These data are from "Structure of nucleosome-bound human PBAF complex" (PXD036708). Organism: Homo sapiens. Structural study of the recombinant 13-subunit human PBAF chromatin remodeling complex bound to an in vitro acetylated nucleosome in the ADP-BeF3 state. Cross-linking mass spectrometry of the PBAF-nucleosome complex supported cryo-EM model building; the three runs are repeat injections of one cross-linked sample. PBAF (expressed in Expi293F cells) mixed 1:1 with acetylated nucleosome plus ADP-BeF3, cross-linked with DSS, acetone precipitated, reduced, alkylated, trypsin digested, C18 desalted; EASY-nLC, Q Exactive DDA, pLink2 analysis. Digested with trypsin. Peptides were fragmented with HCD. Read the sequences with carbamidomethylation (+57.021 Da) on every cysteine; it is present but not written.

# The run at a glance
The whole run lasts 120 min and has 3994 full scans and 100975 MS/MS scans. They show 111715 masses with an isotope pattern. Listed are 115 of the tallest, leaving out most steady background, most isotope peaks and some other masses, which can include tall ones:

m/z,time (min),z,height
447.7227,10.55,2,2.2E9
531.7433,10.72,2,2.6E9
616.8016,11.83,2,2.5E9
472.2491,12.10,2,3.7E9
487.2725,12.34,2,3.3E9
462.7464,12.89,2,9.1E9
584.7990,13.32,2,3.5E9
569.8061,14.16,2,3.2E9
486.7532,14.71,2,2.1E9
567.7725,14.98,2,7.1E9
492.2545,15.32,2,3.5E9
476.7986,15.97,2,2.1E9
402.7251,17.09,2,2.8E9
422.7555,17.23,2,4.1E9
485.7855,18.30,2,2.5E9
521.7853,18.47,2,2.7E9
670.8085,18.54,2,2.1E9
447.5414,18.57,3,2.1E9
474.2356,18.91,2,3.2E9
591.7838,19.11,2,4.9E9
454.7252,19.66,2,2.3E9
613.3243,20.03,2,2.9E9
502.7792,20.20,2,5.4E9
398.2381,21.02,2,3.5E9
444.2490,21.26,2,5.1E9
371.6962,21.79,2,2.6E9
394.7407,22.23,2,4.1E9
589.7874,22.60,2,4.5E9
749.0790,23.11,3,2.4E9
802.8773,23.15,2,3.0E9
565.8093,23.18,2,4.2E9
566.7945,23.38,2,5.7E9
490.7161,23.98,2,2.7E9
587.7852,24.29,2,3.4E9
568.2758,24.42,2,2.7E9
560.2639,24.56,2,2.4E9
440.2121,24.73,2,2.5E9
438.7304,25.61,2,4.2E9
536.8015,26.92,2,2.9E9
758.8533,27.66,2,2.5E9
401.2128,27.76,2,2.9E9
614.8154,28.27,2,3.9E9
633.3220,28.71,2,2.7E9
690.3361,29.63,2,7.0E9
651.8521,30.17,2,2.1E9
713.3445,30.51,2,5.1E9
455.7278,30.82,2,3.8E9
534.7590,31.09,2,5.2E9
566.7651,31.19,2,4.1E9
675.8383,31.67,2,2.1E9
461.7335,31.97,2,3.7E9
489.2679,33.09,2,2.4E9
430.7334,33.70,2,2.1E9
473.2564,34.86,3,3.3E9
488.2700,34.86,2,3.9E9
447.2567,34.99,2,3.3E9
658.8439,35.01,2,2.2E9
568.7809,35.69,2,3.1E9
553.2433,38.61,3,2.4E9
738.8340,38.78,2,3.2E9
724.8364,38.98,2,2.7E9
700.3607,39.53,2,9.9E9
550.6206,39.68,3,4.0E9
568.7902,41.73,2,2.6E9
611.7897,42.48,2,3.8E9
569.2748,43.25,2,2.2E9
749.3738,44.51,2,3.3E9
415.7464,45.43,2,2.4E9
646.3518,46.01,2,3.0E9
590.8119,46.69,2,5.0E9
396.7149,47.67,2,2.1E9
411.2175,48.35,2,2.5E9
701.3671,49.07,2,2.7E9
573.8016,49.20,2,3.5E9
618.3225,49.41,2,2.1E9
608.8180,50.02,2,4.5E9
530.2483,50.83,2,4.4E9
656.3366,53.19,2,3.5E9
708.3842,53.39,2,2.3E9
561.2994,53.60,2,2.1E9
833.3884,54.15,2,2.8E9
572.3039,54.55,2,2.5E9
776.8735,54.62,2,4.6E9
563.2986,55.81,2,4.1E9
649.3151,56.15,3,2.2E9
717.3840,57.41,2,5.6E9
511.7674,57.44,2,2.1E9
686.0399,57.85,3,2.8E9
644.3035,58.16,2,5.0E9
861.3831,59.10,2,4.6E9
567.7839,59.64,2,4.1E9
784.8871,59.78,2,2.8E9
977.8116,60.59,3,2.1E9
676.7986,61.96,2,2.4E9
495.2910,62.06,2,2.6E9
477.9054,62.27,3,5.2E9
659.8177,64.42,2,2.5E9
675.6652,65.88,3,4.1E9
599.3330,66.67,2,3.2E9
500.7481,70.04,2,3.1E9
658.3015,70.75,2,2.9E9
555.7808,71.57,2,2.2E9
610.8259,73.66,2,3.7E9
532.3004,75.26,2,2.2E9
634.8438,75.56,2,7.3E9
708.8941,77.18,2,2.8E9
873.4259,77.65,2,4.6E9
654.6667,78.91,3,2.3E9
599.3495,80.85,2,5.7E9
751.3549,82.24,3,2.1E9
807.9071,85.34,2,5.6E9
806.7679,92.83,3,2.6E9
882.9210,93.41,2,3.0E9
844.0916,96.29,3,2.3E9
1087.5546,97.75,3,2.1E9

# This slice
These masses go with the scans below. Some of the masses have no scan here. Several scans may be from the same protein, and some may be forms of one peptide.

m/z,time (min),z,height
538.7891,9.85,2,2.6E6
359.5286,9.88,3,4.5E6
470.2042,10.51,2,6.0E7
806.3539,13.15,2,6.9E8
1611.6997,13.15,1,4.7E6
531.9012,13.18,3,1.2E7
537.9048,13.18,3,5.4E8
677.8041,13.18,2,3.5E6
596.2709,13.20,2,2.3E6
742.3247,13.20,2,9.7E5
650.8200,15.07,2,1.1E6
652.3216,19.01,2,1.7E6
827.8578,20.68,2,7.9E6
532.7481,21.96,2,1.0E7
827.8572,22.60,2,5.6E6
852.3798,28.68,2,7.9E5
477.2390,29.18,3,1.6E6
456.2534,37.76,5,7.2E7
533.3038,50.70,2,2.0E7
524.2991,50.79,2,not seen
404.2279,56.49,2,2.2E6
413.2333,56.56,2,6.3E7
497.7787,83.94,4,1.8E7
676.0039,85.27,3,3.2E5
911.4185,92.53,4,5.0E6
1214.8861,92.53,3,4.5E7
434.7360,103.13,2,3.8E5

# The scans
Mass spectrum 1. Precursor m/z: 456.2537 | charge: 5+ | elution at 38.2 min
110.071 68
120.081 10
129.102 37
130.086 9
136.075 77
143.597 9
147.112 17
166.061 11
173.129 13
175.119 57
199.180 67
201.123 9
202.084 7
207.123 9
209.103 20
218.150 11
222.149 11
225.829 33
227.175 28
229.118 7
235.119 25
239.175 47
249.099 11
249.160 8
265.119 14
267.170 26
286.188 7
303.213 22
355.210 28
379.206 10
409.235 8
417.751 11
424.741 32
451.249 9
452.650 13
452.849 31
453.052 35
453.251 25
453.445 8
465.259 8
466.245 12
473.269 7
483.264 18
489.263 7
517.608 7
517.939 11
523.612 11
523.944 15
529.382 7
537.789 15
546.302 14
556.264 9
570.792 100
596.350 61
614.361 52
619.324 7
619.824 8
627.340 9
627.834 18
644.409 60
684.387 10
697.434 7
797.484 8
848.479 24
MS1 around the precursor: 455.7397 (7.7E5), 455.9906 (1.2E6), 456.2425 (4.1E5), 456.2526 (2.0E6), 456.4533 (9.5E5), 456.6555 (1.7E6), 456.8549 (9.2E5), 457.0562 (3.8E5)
Matched peaks:
- y1, 175.119
- y5, 614.361
- y7, 848.479
- y7++, 424.741
- y8++, 489.263
- y9++, 570.792
- y10++, 627.340
- b2, 201.123
- y5-H2O, 596.350
- a2, 173.129
- precursor-NH3^5, 452.650
- immonium H, 110.071
- immonium Y, 136.075
- precursor-NH3^5 M+1, 452.849
- precursor-NH3^5 M+2, 453.052
- precursor-NH3^5 M+3, 453.251
Sequence: LSPSWNPKIIYEPHPQLTR via the M+1 peak (prob. 80%) / something else (prob. 20%)
Source protein: Autophagy-related protein 2 homolog B (ATG2B, Q96BY7), if the peptide is right

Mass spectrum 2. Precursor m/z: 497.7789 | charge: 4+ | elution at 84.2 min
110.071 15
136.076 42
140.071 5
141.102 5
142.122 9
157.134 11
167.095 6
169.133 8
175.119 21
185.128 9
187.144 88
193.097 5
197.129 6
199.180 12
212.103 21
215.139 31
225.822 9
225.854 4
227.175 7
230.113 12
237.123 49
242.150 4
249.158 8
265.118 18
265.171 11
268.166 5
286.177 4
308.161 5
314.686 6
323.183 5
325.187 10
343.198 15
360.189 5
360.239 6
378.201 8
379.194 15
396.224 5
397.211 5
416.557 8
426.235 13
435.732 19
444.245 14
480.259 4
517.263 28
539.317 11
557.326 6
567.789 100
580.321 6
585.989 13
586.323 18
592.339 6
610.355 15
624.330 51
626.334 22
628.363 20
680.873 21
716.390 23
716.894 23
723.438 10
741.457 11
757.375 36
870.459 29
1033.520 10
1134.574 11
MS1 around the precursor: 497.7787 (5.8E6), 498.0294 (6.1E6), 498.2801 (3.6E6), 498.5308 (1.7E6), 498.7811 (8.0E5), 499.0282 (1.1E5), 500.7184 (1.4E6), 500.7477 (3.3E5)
Matched peaks: no assignments
Sequence: not identified

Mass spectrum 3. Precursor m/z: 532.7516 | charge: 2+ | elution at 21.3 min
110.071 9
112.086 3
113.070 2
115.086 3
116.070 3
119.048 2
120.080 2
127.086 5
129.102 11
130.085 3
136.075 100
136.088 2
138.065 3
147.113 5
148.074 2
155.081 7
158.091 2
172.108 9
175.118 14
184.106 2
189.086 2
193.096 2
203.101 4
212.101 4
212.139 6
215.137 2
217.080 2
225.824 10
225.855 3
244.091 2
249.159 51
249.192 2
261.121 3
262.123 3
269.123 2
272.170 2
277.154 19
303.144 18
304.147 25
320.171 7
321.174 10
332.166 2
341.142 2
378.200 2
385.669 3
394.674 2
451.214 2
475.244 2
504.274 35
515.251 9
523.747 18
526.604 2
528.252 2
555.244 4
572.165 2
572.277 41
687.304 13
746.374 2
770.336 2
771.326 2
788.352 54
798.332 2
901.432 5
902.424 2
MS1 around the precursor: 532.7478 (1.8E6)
Matched peaks:
- y1, 175.118
- y4, 515.251
- y5, 572.277
- y6, 687.304
- y7, 788.352
- y7++, 394.674
- y8, 901.432
- y8++, 451.214
- b2, 277.154
- b3, 378.200
- y1-NH3, 158.091
- y5-NH3, 555.244
- y7-H2O, 770.336
- y7-NH3, 771.326
- y7-H2O++, 385.669
- a2, 249.159
- precursor-H2O++, 523.747
- int GP-CO, 127.086
- int GP, 155.081
- int PN-CO, 184.106
- int TD-CO, 189.086
- int PN, 212.101
- int LT, 215.137
- int TD, 217.080
- int NE, 244.091
- int GPN, 269.123
- int PNE, 341.142
- immonium R-NH3, 112.086
- immonium Y, 136.075
Sequence: YLTDGPNER (prob. 99%)
Source protein: Importin subunit alpha-1 (KPNA2, P52292)

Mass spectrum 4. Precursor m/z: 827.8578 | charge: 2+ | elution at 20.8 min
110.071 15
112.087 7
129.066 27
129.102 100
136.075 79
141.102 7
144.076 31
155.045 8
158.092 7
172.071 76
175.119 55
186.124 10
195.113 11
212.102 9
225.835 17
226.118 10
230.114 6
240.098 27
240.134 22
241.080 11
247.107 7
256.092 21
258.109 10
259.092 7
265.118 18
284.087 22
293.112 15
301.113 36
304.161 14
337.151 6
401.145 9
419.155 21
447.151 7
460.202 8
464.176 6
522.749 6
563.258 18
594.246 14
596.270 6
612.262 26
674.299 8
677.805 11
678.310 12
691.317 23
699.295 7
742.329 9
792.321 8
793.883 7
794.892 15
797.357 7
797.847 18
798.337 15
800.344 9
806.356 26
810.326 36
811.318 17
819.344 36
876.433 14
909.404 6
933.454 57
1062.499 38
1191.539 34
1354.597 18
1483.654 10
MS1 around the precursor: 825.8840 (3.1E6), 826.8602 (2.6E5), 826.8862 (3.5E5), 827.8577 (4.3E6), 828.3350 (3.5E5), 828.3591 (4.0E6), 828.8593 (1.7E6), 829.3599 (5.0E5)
Matched peaks:
- y1, 175.119
- y2, 304.161
- y4, 563.258
- y5, 691.317
- y7, 876.433
- y8, 933.454
- y9, 1062.499
- y10, 1191.539
- y10++, 596.270
- y11, 1354.597
- y11++, 677.805
- y12, 1483.654
- y12++, 742.329
- b1, 172.071
- b2, 301.113
- b3, 464.176
- y1-NH3, 158.092
- y9-H2O++, 522.749
- b2-NH3, 284.087
- b3-NH3, 447.151
- a1, 144.076
- precursor-NH3++, 819.344
- int GK, 186.124
- int EE-H2O, 241.080
- int EE, 259.092
- int EY-CO, 265.118
- int EY, 293.112
- immonium R-NH3, 112.087
- immonium Y, 136.075
- y11++ M+1, 678.310
Sequence: (carb)-QEYEEGGKQCVER (prob. 80%) / something else (prob. 20%)
Source protein: Actin-like protein 6A (ACTL6A, O96019) (or a close relative), if the peptide is right

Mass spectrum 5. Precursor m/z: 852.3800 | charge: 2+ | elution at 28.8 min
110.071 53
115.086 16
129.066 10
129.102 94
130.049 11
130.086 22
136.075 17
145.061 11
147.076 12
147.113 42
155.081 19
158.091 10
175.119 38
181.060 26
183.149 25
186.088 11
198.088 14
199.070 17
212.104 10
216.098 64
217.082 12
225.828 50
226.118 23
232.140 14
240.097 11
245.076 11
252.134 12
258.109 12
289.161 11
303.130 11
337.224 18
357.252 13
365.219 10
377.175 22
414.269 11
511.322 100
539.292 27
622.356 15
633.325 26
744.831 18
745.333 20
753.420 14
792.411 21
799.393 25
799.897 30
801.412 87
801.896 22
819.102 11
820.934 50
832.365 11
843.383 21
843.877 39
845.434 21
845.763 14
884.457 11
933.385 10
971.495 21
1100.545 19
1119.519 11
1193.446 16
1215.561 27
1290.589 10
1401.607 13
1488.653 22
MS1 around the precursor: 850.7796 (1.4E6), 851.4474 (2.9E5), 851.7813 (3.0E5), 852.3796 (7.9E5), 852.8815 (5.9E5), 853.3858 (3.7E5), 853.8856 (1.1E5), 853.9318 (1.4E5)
Matched peaks:
- y1, 147.113
- y3, 357.252
- y4, 414.269
- y5, 511.322
- y7, 753.420
- y8, 884.457
- y9, 971.495
- y10, 1100.545
- y11, 1215.561
- y13, 1401.607
- y14, 1488.653
- y14++, 744.831
- b2, 216.098
- b3, 303.130
- b11, 1193.446
- y1-H2O, 129.102
- y1-NH3, 130.086
- y6-NH3, 622.356
- b2-H2O, 198.088
- b2-NH3, 199.070
- precursor-H2O++, 843.383
- precursor-NH3++, 843.877
- int PGP, 252.134
- int PGPI, 365.219
- y14++ M+1, 745.333
Sequence: SQSGEDESMNQPGPIK (prob. 99%)
Source protein: Peroxisomal ATPase PEX1 (PEX1, O43933)

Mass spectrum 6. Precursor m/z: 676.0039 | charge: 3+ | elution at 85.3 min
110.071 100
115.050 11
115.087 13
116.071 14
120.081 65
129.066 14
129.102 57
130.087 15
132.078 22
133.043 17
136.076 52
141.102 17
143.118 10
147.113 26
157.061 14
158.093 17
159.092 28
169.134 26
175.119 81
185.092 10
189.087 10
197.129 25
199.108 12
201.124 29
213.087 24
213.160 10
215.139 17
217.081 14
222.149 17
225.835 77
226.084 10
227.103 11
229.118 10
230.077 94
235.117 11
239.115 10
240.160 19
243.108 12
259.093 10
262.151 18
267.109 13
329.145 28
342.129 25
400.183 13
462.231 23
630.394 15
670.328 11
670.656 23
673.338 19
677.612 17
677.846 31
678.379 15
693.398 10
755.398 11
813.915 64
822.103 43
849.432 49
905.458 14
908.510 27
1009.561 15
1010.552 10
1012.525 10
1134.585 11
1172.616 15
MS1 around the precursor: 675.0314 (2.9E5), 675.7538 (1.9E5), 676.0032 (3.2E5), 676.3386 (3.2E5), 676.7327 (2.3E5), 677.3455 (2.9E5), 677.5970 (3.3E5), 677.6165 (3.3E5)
Matched peaks:
- y1, 175.119
- y7, 908.510
- y8, 1009.561
- y9, 1172.616
- y13++, 813.915
- y14++, 849.432
- b2, 230.077
- b3, 329.145
- b4, 400.183
- y1-NH3, 158.093
- precursor-NH3+++, 670.328
- int PDE, 342.129
- immonium H, 110.071
- immonium Y, 136.076
- immonium W, 159.092
Sequence: NN(deam)VAPDELYTPHSWLLR (prob. 70%) / N(deam)NVAPDELYTPHSWLLR (prob. 20%)
The peaks do not settle the modification site.
Source protein: Lanosterol synthase (LSS, P48449)

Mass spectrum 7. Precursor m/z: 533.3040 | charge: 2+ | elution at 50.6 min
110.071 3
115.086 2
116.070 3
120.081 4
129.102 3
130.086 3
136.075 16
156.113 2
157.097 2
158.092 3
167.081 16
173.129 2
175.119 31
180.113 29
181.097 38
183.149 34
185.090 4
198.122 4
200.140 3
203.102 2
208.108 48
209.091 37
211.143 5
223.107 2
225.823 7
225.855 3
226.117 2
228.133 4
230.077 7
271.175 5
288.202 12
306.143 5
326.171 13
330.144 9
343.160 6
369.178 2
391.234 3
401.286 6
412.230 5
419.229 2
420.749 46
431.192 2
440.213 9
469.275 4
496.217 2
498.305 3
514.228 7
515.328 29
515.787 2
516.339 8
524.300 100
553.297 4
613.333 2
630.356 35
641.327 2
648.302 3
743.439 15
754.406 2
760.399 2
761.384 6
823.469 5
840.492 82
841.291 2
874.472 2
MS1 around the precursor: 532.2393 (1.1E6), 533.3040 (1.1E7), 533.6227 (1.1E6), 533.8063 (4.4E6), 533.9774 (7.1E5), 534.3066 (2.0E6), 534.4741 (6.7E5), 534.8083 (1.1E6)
Matched peaks:
- y1, 175.119
- y2, 288.202
- y3, 401.286
- y4, 515.328
- y5, 630.356
- y6, 743.439
- y7, 840.492
- y7++, 420.749
- y8++, 469.275
- b2, 226.117
- y1-NH3, 158.092
- y2-NH3, 271.175
- y4-NH3, 498.305
- y5-NH3, 613.333
- y7-NH3, 823.469
- b2-H2O, 208.108
- b2-NH3, 209.091
- b3-NH3, 306.143
- b4-NH3, 419.229
- b6-NH3, 648.302
- b7-H2O, 760.399
- b7-NH3, 761.384
- b8-NH3, 874.472
- a2, 198.122
- precursor-H2O++, 524.300
- int PI-CO, 183.149
- int NI-CO, 200.140
- int PI, 211.143
- int NI, 228.133
- int DN, 230.077
- int PID, 326.171
- int IDN, 343.160
- int PIDN, 440.213
- int PIDNI, 553.297
Sequence: QPPIDNIIR (prob. 99%)
Source protein: Importin subunit alpha-1 (KPNA2, P52292)

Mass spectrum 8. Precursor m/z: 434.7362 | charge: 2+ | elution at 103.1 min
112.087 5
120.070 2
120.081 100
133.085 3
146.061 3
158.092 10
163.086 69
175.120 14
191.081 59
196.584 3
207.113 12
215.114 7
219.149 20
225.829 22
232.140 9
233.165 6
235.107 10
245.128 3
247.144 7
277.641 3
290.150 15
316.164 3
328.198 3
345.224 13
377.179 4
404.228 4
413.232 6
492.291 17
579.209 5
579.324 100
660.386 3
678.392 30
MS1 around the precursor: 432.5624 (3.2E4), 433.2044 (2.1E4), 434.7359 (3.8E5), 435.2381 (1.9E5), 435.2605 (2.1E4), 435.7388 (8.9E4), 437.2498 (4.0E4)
Matched peaks:
- y1, 175.120
- y2, 232.140
- y3, 345.224
- y4, 492.291
- y5, 579.324
- y6, 678.392
- b1, 191.081
- b2, 290.150
- b3, 377.179
- y1-NH3, 158.092
- y2-NH3, 215.114
- y3-NH3, 328.198
- y6-H2O, 660.386
- a1, 163.086
- int SF-CO, 207.113
- int SF, 235.107
- immonium R-NH3, 112.087
- immonium F, 120.081
Sequence: (carb)-FVSFLGR (prob. 90%)
Source protein: Importin subunit alpha-1 (KPNA2, P52292)

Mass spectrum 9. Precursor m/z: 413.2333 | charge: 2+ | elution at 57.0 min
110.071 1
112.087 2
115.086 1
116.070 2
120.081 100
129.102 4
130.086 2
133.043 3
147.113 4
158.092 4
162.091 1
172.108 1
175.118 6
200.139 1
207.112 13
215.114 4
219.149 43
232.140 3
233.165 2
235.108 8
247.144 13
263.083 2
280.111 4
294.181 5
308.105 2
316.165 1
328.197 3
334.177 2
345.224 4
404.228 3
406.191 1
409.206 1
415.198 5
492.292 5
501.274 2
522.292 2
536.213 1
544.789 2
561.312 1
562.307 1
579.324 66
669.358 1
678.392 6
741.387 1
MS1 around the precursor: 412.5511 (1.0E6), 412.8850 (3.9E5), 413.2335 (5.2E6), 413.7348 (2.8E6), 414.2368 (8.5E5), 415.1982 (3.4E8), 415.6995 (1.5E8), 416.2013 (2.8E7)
Against scan 8, this peptide measures about 43.01 Da lighter. Recurring here: scan 8's y1, y2, y3, y4, y5 and y6. Moved by the same mass: scan 8's b2 to 247.144, b3 to 334.177.
Matched peaks:
- y1, 175.118
- y2, 232.140
- y3, 345.224
- y4, 492.292
- y5, 579.324
- y6, 678.392
- b2, 247.144
- b3, 334.177
- y1-NH3, 158.092
- y2-NH3, 215.114
- y3-NH3, 328.197
- y5-H2O, 561.312
- b3-H2O, 316.165
- a2, 219.149
- precursor-H2O++, 404.228
- int SF-CO, 207.112
- int SF, 235.108
- immonium R-NH3, 112.087
- immonium F, 120.081
Sequence: FVSFLGR (prob. 99%)
Source protein: Importin subunit alpha-1 (KPNA2, P52292)

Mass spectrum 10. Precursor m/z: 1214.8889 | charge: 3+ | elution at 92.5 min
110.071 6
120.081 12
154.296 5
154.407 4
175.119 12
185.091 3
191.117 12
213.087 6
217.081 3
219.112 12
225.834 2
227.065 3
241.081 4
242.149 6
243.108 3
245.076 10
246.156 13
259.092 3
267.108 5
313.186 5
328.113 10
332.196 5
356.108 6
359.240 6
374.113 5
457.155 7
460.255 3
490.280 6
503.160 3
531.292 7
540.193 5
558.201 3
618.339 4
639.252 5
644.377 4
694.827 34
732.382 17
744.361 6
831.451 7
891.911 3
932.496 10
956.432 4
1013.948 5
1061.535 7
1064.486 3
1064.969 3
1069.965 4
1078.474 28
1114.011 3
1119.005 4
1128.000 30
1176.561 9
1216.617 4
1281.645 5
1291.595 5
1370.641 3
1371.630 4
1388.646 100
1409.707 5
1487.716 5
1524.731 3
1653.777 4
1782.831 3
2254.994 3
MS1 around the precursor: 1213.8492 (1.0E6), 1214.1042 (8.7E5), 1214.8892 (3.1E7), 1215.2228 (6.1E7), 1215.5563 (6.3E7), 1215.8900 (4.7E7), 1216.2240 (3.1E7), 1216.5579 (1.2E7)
Matched peaks:
- y1, 175.119
- y2, 246.156
- y3, 359.240
- y4, 490.280
- y5, 618.339
- y6, 732.382
- y7, 831.451
- y8, 932.496
- y9, 1061.535
- y10, 1176.561
- y11, 1291.595
- y12, 1388.646
- y12++, 694.827
- y13, 1487.716
- y13++, 744.361
- b2, 219.112
- b3, 332.196
- b4, 460.255
- b5, 531.292
- b6, 644.377
- b11, 1281.645
- b12, 1409.707
- b13, 1524.731
- b14, 1653.777
- b15, 1782.831
- b15++, 891.911
- b16++, 956.432
- b17++, 1013.948
- b18++, 1078.474
- b19, 2254.994
- b19++, 1128.000
- y12-H2O, 1370.641
- y12-NH3, 1371.630
- b19-H2O++, 1119.005
- a2, 191.117
- int PD-CO, 185.091
- int PD, 213.087
- int DE-CO, 217.081
- int DE-H2O, 227.065
- int EE-H2O, 241.081
- int LQ, 242.149
- int NQ, 243.108
- int DE, 245.076
- int EE, 259.092
- int EH, 267.108
- int LQA, 313.186
- int PDD, 328.113
- int PDDE, 457.155
- int DEEE, 503.160
- int PDDET, 558.201
- immonium H, 110.071
- immonium F, 120.081
Sequence: AFLQAILEHEEQDEEEDEVPDDETVNQMIAR (prob. 90%)
Source protein: Isoform 2 of SWI/SNF-related matrix-associated actin-dependent regulator of chromatin subfamily A member 4 (SMARCA4, P51532-2)

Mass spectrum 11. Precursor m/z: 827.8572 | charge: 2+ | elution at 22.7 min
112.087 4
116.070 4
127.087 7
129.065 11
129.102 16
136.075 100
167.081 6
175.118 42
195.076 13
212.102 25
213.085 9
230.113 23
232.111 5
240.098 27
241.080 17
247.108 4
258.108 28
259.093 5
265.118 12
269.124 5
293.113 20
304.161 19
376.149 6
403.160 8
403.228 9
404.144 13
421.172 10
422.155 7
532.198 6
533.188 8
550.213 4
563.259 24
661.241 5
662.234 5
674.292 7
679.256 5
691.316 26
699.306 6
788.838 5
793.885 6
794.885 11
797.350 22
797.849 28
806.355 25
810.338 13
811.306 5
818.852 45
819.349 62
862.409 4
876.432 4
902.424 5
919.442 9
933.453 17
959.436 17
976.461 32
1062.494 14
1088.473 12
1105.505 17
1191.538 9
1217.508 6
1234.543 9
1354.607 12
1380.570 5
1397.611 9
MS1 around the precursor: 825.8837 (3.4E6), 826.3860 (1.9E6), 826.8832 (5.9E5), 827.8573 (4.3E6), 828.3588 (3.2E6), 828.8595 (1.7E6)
Matched peaks:
- y1, 175.118
- y2, 304.161
- y3, 403.228
- y4, 563.259
- y5, 691.316
- y6, 862.409
- y7, 919.442
- y8, 976.461
- y9, 1105.505
- y10, 1234.543
- y11, 1397.611
- y11++, 699.306
- b2, 258.108
- b3, 421.172
- b4, 550.213
- b5, 679.256
- y5-NH3, 674.292
- y8-NH3, 959.436
- y9-NH3, 1088.473
- y10-NH3, 1217.508
- y11-NH3, 1380.570
- b2-H2O, 240.098
- b2-NH3, 241.080
- b3-H2O, 403.160
- b3-NH3, 404.144
- b4-H2O, 532.198
- b4-NH3, 533.188
- b5-H2O, 661.241
- b5-NH3, 662.234
- a2, 230.113
- precursor-H2O++, 818.852
- precursor-NH3++, 819.349
- int EE, 259.093
- int EY-CO, 265.118
- int EY, 293.113
- int EYE, 422.155
- immonium R-NH3, 112.087
- immonium Y, 136.075
Sequence: QEYEEGGK(carb)QCVER (prob. 90%)
Source protein: Actin-like protein 6A (ACTL6A, O96019) (or a close relative)

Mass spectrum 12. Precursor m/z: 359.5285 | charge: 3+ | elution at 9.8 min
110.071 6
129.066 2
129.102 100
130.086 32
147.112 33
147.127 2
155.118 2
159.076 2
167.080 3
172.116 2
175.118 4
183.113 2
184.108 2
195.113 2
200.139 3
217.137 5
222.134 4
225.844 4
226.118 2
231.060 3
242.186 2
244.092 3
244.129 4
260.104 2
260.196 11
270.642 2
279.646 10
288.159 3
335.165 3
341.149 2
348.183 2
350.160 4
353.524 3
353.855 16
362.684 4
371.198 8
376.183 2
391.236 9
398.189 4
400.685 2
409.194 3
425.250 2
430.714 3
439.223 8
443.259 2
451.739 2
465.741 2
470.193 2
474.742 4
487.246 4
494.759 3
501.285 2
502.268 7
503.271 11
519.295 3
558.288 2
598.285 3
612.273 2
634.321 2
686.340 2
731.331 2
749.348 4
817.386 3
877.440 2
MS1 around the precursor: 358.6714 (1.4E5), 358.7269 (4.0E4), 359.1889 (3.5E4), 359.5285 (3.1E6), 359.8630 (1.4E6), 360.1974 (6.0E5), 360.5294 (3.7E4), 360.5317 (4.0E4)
Matched peaks:
- y1, 147.112
- y2, 260.196
- y3, 391.236
- y4, 519.295
- y5, 634.321
- y6, 749.348
- y7, 877.440
- y7++, 439.223
- y8++, 503.271
- b2, 200.139
- b4, 443.259
- b4++, 222.134
- b5, 558.288
- b5++, 279.646
- b6, 686.340
- b7, 817.386
- b7++, 409.194
- b8++, 465.741
- y1-H2O, 129.102
- y1-NH3, 130.086
- y2-H2O, 242.186
- y4-H2O, 501.285
- y4-NH3, 502.268
- y6-H2O, 731.331
- y7-NH3++, 430.714
- y8-NH3++, 494.759
- b2-NH3, 183.113
- b4-H2O, 425.250
- b5-H2O++, 270.642
- b6-NH3++, 335.165
- b7-NH3++, 400.685
- precursor-H2O+++, 353.524
- precursor-NH3+++, 353.855
- int DD, 231.060
- int DQ, 244.092
- int KD, 244.129
- int QM, 260.104
Sequence: AKKDDQMLK (prob. 99%)
Source protein: Importin subunit alpha-1 (KPNA2, P52292)

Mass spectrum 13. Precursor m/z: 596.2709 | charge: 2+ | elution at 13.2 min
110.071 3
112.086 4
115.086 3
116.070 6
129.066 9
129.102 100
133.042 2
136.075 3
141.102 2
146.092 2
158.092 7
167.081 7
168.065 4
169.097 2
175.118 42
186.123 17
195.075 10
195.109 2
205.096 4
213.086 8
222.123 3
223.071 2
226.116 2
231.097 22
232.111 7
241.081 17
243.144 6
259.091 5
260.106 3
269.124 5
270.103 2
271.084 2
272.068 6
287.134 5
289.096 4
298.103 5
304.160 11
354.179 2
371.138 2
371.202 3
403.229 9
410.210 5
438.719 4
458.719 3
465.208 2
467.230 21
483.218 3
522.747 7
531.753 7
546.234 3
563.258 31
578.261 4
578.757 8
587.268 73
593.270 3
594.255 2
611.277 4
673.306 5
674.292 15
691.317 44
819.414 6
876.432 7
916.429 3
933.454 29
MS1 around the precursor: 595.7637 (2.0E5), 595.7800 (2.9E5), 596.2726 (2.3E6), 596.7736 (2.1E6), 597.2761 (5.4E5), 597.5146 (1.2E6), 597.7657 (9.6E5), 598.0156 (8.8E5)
Relative to scan 11, the neutral mass is about 463.17 Da lighter. Shared peaks include scan 11's y1, y2, y3, y4 and y5.
Matched peaks:
- y1, 175.118
- y2, 304.160
- y3, 403.229
- y4, 563.258
- y5, 691.317
- y6, 819.414
- y6++, 410.210
- y7, 876.432
- y7++, 438.719
- y8, 933.454
- y8++, 467.230
- y9++, 531.753
- b2, 259.091
- y1-NH3, 158.092
- y2-NH3, 287.134
- y4-NH3, 546.234
- y5-H2O, 673.306
- y5-NH3, 674.292
- y8-NH3, 916.429
- y8-NH3++, 458.719
- y9-H2O++, 522.747
- b2-H2O, 241.081
- b3-H2O, 298.103
- b5-H2O, 483.218
- b6-H2O, 611.277
- a2, 231.097
- precursor-H2O++, 587.268
- int GK, 186.123
- int CV-CO, 232.111
- int GGK, 243.144
- int CV, 260.106
- int QC, 289.096
- int GGKQ, 371.202
- immonium R-NH3, 112.086
- immonium C(cam), 133.042
Sequence: EEGGKQCVER (prob. 99%)
Source protein: Actin-like protein 6A (ACTL6A, O96019) (or a close relative)

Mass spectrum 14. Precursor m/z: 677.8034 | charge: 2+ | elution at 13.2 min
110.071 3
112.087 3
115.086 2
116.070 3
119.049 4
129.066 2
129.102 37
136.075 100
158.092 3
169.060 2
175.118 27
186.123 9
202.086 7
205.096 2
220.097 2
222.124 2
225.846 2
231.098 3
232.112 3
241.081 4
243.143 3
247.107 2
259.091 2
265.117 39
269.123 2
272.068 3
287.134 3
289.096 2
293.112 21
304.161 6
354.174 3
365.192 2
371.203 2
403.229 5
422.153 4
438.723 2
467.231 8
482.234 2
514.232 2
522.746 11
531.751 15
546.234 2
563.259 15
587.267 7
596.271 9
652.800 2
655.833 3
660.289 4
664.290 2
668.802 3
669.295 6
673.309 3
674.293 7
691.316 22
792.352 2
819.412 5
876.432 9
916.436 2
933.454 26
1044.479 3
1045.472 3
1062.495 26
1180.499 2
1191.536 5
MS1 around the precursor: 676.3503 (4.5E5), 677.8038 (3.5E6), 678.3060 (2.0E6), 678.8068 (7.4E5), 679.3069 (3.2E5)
Against scan 13, this peptide measures about 163.07 Da heavier. Shared peaks include scan 13's y4, y5, y6, y7, y7++, y8, y8++ and y9++. Moved by the same mass: that scan's b2 to 422.153 (b3 here).
Matched peaks:
- y1, 175.118
- y2, 304.161
- y3, 403.229
- y4, 563.259
- y5, 691.316
- y6, 819.412
- y7, 876.432
- y7++, 438.723
- y8, 933.454
- y8++, 467.231
- y9, 1062.495
- y9++, 531.751
- y10, 1191.536
- y10++, 596.271
- b2, 293.112
- b3, 422.153
- b6, 664.290
- b7, 792.352
- b10, 1180.499
- y1-NH3, 158.092
- y2-NH3, 287.134
- y4-NH3, 546.234
- y5-H2O, 673.309
- y5-NH3, 674.293
- y9-H2O, 1044.479
- y9-NH3, 1045.472
- y9-H2O++, 522.746
- y10-H2O++, 587.267
- a2, 265.117
- precursor-H2O++, 668.802
- precursor-NH3++, 669.295
- int GK, 186.123
- int EE-CO, 231.098
- int EE-H2O, 241.081
- int GGK, 243.143
- int EE, 259.091
- int QC, 289.096
- int GGKQ, 371.203
- immonium R-NH3, 112.087
- immonium Y, 136.075
Sequence: YEEGGKQCVER (prob. 99%)
Source protein: Actin-like protein 6A (ACTL6A, O96019) (or a close relative)

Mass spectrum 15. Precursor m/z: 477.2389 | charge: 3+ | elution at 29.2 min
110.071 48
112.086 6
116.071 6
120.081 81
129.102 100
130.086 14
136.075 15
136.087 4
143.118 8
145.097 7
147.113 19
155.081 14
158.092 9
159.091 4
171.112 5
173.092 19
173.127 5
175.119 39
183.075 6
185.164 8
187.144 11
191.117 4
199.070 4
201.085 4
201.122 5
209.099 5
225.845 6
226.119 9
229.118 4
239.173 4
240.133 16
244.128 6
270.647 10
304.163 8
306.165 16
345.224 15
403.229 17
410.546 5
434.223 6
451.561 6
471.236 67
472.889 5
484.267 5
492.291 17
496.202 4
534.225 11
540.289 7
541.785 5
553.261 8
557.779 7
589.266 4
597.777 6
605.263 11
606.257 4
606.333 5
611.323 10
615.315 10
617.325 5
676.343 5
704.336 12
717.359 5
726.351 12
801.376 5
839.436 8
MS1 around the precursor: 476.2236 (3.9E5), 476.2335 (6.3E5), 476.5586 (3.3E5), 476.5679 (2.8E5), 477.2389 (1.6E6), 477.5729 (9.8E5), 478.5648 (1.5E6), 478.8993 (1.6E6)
Matched peaks:
- y1, 175.119
- y2, 304.163
- y3, 403.229
- y4, 540.289
- y4++, 270.647
- y5, 611.323
- y5++, 306.165
- y6, 726.351
- y7, 839.436
- y8++, 484.267
- y9++, 541.785
- y10++, 615.315
- y10+++, 410.546
- y11+++, 434.223
- b2, 201.085
- y1-NH3, 158.092
- b2-H2O, 183.075
- b7-H2O, 801.376
- a2, 173.092
- precursor-H2O+++, 471.236
- int LD-CO, 201.122
- int LD, 229.118
- int DK, 244.128
- immonium H, 110.071
- immonium R-NH3, 112.086
- immonium F, 120.081
Sequence: EAFDKLDAHVER (prob. 99%)
Source protein: Peroxisomal ATPase PEX1 (PEX1, O43933)

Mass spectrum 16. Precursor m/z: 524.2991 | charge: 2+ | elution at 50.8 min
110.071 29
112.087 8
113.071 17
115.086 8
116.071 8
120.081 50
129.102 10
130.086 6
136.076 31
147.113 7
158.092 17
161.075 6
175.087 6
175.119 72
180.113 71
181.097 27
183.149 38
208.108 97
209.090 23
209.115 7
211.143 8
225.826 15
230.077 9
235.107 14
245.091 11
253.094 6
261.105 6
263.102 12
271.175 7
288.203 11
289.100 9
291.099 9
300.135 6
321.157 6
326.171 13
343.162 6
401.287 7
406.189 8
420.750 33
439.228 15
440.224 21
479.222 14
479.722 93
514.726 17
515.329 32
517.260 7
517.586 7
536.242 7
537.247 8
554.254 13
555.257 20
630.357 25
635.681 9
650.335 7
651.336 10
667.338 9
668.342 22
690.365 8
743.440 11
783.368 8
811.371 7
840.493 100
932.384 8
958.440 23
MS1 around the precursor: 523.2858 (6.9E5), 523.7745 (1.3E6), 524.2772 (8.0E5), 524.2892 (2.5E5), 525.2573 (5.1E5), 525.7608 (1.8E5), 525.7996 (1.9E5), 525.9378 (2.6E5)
Matched peaks: no assignments
Sequence: no peptide assigned

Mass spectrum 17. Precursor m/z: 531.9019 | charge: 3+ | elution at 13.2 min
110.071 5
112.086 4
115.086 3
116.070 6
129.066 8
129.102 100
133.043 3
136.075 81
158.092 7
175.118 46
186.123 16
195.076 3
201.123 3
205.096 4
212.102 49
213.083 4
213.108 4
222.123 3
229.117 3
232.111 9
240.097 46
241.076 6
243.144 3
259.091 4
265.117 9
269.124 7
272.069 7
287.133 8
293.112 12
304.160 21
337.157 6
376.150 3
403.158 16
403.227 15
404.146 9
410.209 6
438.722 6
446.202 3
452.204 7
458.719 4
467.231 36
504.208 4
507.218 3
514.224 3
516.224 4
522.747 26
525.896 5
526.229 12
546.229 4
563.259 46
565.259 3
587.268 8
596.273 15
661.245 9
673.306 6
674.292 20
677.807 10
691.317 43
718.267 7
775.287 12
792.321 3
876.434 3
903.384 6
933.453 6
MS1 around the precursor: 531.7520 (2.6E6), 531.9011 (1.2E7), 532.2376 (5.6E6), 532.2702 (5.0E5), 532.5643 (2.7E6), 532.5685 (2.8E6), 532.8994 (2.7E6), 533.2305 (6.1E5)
Relative to scan 11, this peptide measures about 61.02 Da lighter. Shared peaks include scan 11's y1, y2, y3, y4 and y5.
Matched peaks:
- y1, 175.118
- y2, 304.160
- y3, 403.227
- y4, 563.259
- y5, 691.317
- y6++, 410.209
- y7, 876.434
- y7++, 438.722
- y8, 933.453
- y8++, 467.231
- y9++, 522.747
- y10++, 587.268
- y11+++, 446.202
- b5, 661.245
- b6, 718.267
- b7, 775.287
- b8, 903.384
- b9++, 516.224
- y1-NH3, 158.092
- y2-NH3, 287.133
- y4-NH3, 546.229
- y5-H2O, 673.306
- y5-NH3, 674.292
- y5-H2O++, 337.157
- y8-NH3++, 458.719
- b2-H2O, 240.097
- b3-H2O, 403.158
- b3-NH3, 404.146
- b9-H2O++, 507.218
- precursor-H2O+++, 525.896
- precursor-NH3+++, 526.229
- int GK, 186.123
- int VE-CO, 201.123
- int VE, 229.117
- int GGK, 243.144
- int EY-CO, 265.117
- int EY, 293.112
- immonium R-NH3, 112.086
- immonium C(cam), 133.043
- immonium Y, 136.075
Sequence: QEYEE(-h2o)GGKQCVER (prob. 80%) / something else (prob. 20%)
Source protein: Actin-like protein 6A (ACTL6A, O96019) (or a close relative), if the peptide is right

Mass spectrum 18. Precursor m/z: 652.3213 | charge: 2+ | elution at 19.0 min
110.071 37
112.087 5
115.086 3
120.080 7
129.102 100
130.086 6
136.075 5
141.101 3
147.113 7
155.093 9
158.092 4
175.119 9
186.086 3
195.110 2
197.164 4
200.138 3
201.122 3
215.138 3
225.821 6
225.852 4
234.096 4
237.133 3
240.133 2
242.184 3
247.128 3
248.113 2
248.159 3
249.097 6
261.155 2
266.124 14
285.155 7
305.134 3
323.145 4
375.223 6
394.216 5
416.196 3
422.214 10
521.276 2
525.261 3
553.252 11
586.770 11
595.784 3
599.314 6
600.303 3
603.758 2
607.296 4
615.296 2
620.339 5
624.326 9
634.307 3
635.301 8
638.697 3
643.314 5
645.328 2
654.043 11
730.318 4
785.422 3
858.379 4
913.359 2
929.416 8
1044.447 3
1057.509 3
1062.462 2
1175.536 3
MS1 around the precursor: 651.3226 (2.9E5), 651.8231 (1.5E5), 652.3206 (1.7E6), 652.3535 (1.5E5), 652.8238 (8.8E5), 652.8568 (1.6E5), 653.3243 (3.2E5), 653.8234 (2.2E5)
Matched peaks:
- y2, 247.128
- y3, 375.223
- y9, 1062.462
- y10, 1175.536
- b2, 242.184
- b5, 615.296
- b6, 730.318
- b7, 858.379
- b8, 929.416
- b9, 1057.509
- b10++, 586.770
- y9-H2O, 1044.447
- precursor-H2O++, 643.314
Sequence: KLEEDDQAKDI (prob. 90%)
Source protein: YEATS domain-containing protein 4 (YEATS4, O95619)

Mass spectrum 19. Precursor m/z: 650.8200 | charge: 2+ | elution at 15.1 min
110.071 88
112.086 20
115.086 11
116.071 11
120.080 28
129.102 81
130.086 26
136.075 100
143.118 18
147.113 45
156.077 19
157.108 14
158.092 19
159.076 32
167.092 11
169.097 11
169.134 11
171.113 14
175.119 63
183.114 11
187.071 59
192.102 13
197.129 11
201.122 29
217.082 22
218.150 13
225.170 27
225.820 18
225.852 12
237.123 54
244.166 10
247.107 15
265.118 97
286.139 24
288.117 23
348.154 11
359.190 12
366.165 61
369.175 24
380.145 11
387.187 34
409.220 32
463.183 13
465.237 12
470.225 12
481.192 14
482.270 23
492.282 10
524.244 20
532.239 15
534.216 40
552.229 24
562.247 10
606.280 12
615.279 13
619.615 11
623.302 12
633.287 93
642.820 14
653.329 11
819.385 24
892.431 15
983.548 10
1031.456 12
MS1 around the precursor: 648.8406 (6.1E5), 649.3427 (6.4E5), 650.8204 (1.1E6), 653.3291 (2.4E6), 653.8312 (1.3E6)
Matched peaks:
- y1, 175.119
- y3, 409.220
- y4, 524.244
- y7, 819.385
- y9, 1031.456
- b4, 482.270
- b8, 892.431
- y1-H2O, 157.108
- y1-NH3, 158.092
- y6-NH3++, 366.165
- b4-NH3, 465.237
- immonium H, 110.071
- immonium R-NH3, 112.086
- immonium Y, 136.075
Sequence: RLPDAHSDYAR (prob. 99%)
Source protein: RNA-binding protein 14 (RBM14, Q96PK6)

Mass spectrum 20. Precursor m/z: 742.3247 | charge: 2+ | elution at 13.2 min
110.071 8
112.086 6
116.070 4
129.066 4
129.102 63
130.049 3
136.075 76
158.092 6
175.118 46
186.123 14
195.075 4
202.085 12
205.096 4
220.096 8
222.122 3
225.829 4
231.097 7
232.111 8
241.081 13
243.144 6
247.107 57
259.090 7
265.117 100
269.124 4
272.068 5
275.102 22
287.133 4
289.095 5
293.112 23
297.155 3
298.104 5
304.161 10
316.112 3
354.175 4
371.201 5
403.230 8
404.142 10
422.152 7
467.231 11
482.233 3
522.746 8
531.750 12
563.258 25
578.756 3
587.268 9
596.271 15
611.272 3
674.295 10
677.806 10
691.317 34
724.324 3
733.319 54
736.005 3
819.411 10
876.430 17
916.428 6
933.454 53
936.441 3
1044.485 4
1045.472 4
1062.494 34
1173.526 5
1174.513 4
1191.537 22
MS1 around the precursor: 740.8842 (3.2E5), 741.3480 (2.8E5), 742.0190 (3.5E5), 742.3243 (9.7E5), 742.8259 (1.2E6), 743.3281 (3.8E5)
Compared with scan 14, this peptide measures about 129.04 Da heavier. The peaks in common include that scan's y6, y7, y8, y8++, y9, y9++, y10 and y10++. Shifted by that mass: scan 14's b2 to 422.152 (b3 here).
Matched peaks:
- y1, 175.118
- y2, 304.161
- y3, 403.230
- y4, 563.258
- y5, 691.317
- y6, 819.411
- y7, 876.430
- y8, 933.454
- y8++, 467.231
- y9, 1062.494
- y9++, 531.750
- y10, 1191.537
- y10++, 596.271
- y11++, 677.806
- b2, 293.112
- b3, 422.152
- y1-NH3, 158.092
- y2-NH3, 287.133
- y5-NH3, 674.295
- y8-NH3, 916.428
- y9-H2O, 1044.485
- y9-NH3, 1045.472
- y9-H2O++, 522.746
- y10-H2O, 1173.526
- y10-NH3, 1174.513
- y10-H2O++, 587.268
- b2-H2O, 275.102
- b3-H2O, 404.142
- a2, 265.117
- precursor-H2O++, 733.319
- int GK, 186.123
- int EE-CO, 231.097
- int EE-H2O, 241.081
- int GGK, 243.144
- int EE, 259.090
- int QC, 289.095
- int EEG-H2O, 298.104
- int EEG, 316.112
- int GGKQ, 371.201
- immonium R-NH3, 112.086
- immonium Y, 136.075
Sequence: EYEEGGKQCVER (prob. 99%)
Source protein: Actin-like protein 6A (ACTL6A, O96019) (or a close relative)

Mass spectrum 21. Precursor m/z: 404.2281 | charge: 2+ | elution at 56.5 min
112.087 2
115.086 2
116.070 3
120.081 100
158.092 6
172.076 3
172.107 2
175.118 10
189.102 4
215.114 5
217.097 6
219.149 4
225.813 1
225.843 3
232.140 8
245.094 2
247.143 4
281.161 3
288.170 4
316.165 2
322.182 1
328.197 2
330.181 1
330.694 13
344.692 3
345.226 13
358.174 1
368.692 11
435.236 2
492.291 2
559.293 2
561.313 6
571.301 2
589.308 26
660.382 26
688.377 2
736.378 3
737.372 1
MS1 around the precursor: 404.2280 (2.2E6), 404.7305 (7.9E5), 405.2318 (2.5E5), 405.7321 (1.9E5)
Relative to scan 9, this peptide measures about 18.01 Da lighter. Shared peaks include scan 9's b2, y1, y2, y3 and y4. Moved by the same mass: scan 9's b3 to 316.165, y5 to 561.313, y6 to 660.382.
Matched peaks:
- y1, 175.118
- y2, 232.140
- y3, 345.226
- y4, 492.291
- y5, 561.313
- y5++, 281.161
- y6, 660.382
- y6++, 330.694
- b2, 247.143
- b3, 316.165
- y1-NH3, 158.092
- y2-NH3, 215.114
- y3-NH3, 328.197
- y6-NH3++, 322.182
- a2, 219.149
- a3, 288.170
- int S(-h2o)F-CO, 189.102
- int S(-h2o)F, 217.097
- int S(-h2o)FL, 330.181
- immonium R-NH3, 112.087
- immonium F, 120.081
Sequence: FVS(-h2o)FLGR (prob. 90%)
Source protein: Importin subunit alpha-1 (KPNA2, P52292)

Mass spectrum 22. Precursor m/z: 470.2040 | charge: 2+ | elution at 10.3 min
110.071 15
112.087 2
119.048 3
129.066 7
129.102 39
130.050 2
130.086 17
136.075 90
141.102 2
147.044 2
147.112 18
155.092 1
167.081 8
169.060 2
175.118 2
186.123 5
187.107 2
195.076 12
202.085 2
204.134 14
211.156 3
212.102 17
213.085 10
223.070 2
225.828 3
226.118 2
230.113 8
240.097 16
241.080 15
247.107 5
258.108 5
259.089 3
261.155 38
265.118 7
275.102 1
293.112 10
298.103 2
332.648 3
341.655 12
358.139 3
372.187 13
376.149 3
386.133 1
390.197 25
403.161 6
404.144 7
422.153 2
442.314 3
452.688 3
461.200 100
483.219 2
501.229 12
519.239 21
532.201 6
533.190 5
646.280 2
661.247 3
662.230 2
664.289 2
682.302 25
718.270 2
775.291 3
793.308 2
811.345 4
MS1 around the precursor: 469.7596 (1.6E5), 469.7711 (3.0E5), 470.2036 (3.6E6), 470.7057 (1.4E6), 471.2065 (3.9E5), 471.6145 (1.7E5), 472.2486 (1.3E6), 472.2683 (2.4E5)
Against scan 11, the neutral mass is about 715.31 Da lighter. The peaks in common include scan 11's b2. Moved by the same mass: that scan's y7 to 204.134 (y2 here), y8 to 261.155 (y3 here), y9 to 390.197 (y4 here), y10 to 519.239 (y5 here), y11 to 682.302 (y6 here).
Matched peaks:
- y1, 147.112
- y2, 204.134
- y3, 261.155
- y4, 390.197
- y5, 519.239
- y6, 682.302
- y6++, 341.655
- y7, 811.345
- b2, 258.108
- y1-H2O, 129.102
- y1-NH3, 130.086
- y2-H2O, 186.123
- y2-NH3, 187.107
- y4-H2O, 372.187
- y5-H2O, 501.229
- y6-H2O, 664.289
- y6-H2O++, 332.648
- b2-H2O, 240.097
- b2-NH3, 241.080
- b3-H2O, 403.161
- b3-NH3, 404.144
- b4-H2O, 532.201
- b4-NH3, 533.190
- b5-H2O, 661.247
- b5-NH3, 662.230
- b6-H2O, 718.270
- b7-H2O, 775.291
- a2, 230.113
- precursor-H2O++, 461.200
- int EY-CO, 265.118
- int EY-H2O, 275.102
- int EY, 293.112
- int EYE, 422.153
- immonium Y, 136.075
Sequence: QEYEEGGK (prob. 99%)
Source protein: Actin-like protein 6A (ACTL6A, O96019) (or a close relative)

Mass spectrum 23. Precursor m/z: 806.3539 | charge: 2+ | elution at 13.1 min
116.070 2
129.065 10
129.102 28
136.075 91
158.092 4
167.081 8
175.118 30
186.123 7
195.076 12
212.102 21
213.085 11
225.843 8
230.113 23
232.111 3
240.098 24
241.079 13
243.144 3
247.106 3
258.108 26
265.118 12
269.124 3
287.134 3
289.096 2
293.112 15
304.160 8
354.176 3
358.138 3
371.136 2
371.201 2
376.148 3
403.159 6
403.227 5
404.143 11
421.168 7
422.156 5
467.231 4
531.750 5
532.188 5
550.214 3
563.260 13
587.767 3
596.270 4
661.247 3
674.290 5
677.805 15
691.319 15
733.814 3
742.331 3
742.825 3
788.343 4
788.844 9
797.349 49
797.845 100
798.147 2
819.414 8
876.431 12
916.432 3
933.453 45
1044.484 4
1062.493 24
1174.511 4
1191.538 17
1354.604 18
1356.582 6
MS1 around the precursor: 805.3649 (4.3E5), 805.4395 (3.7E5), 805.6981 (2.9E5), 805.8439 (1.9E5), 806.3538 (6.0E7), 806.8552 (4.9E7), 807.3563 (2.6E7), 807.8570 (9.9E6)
Compared with scan 11, this peptide measures about 43.01 Da lighter. The peaks in common include that scan's b2, b3, b4, y1, y2, y3, y4 and y5. Shifted by that mass: scan 11's y6 to 819.414, y7 to 876.431, y8 to 933.453, y9 to 1062.493, y10 to 1191.538.
Matched peaks:
- y1, 175.118
- y2, 304.160
- y3, 403.227
- y4, 563.260
- y5, 691.319
- y6, 819.414
- y7, 876.431
- y8, 933.453
- y8++, 467.231
- y9, 1062.493
- y9++, 531.750
- y10, 1191.538
- y10++, 596.270
- y11, 1354.604
- y11++, 677.805
- y12++, 742.331
- b2, 258.108
- b3, 421.168
- b4, 550.214
- y1-NH3, 158.092
- y2-NH3, 287.134
- y5-NH3, 674.290
- y8-NH3, 916.432
- y9-H2O, 1044.484
- y10-NH3, 1174.511
- y10-NH3++, 587.767
- y12-NH3++, 733.814
- b2-H2O, 240.098
- b2-NH3, 241.079
- b3-H2O, 403.159
- b3-NH3, 404.143
- b5-H2O, 661.247
- a2, 230.113
- precursor-H2O++, 797.349
- precursor-NH3++, 797.845
- int GK, 186.123
- int GGK, 243.144
- int EY-CO, 265.118
- int QC, 289.096
- int EY, 293.112
- int GGKQ, 371.201
- int EYE, 422.156
- immonium Y, 136.075
- y12++ M+1, 742.825
Sequence: QEYEEGGKQCVER (prob. 99%)
Source protein: Actin-like protein 6A (ACTL6A, O96019) (or a close relative)

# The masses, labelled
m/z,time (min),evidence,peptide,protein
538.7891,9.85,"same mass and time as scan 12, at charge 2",AKKDDQMLK,KPNA2
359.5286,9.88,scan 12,AKKDDQMLK,KPNA2
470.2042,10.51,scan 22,QEYEEGGK,ACTL6A (or a close relative)
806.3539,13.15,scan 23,QEYEEGGKQCVER,ACTL6A (or a close relative)
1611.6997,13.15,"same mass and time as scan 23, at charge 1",QEYEEGGKQCVER,ACTL6A (or a close relative)
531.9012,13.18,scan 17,QEYEE(-h2o)GGKQCVER (uncertain),"ACTL6A (or a close relative), if the peptide is right"
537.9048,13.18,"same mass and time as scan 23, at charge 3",QEYEEGGKQCVER,ACTL6A (or a close relative)
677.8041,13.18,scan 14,YEEGGKQCVER,ACTL6A (or a close relative)
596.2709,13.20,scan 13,EEGGKQCVER,ACTL6A (or a close relative)
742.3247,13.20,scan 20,EYEEGGKQCVER,ACTL6A (or a close relative)
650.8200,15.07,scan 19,RLPDAHSDYAR,RBM14
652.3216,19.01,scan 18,KLEEDDQAKDI,YEATS4
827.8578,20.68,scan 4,(carb)-QEYEEGGKQCVER (uncertain),"ACTL6A (or a close relative), if the peptide is right"
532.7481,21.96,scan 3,YLTDGPNER,KPNA2
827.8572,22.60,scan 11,QEYEEGGK(carb)QCVER,ACTL6A (or a close relative)
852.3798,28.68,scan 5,SQSGEDESMNQPGPIK,PEX1
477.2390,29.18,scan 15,EAFDKLDAHVER,PEX1
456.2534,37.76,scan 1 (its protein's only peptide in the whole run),LSPSWNPKIIYEPHPQLTR via the M+1 peak (uncertain),"ATG2B, if the peptide is right (rests on one peptide)"
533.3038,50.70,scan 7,QPPIDNIIR,KPNA2
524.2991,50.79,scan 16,unknown,-
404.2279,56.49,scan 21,FVS(-h2o)FLGR,KPNA2
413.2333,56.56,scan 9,FVSFLGR,KPNA2
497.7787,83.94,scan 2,unknown,-
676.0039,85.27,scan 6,NN(deam)VAPDELYTPHSWLLR (site uncertain),LSS
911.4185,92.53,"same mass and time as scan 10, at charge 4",AFLQAILEHEEQDEEEDEVPDDETVNQMIAR,SMARCA4
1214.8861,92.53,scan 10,AFLQAILEHEEQDEEEDEVPDDETVNQMIAR,SMARCA4
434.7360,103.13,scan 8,(carb)-FVSFLGR,KPNA2

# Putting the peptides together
- Scans 3, 7, 8, 9, 12 and 21: 4 peptides of Importin subunit alpha-1 (KPNA2, P52292). These scans cover residues 41-49, 109-117, 124-130 and 277-285 of its 529 residues.
- Scans 5 and 15: 2 peptides of Peroxisomal ATPase PEX1 (PEX1, O43933). These scans cover residues 615-626 and 1209-1224 of its 1283 residues.
- Scans 11, 13, 14, 20, 22 and 23: 5 peptides of Actin-like protein 6A (ACTL6A, O96019). These scans cover residues 414-426 of its 429 residues. Each could also come from a close relative. Scans 4 and 17 may belong here too.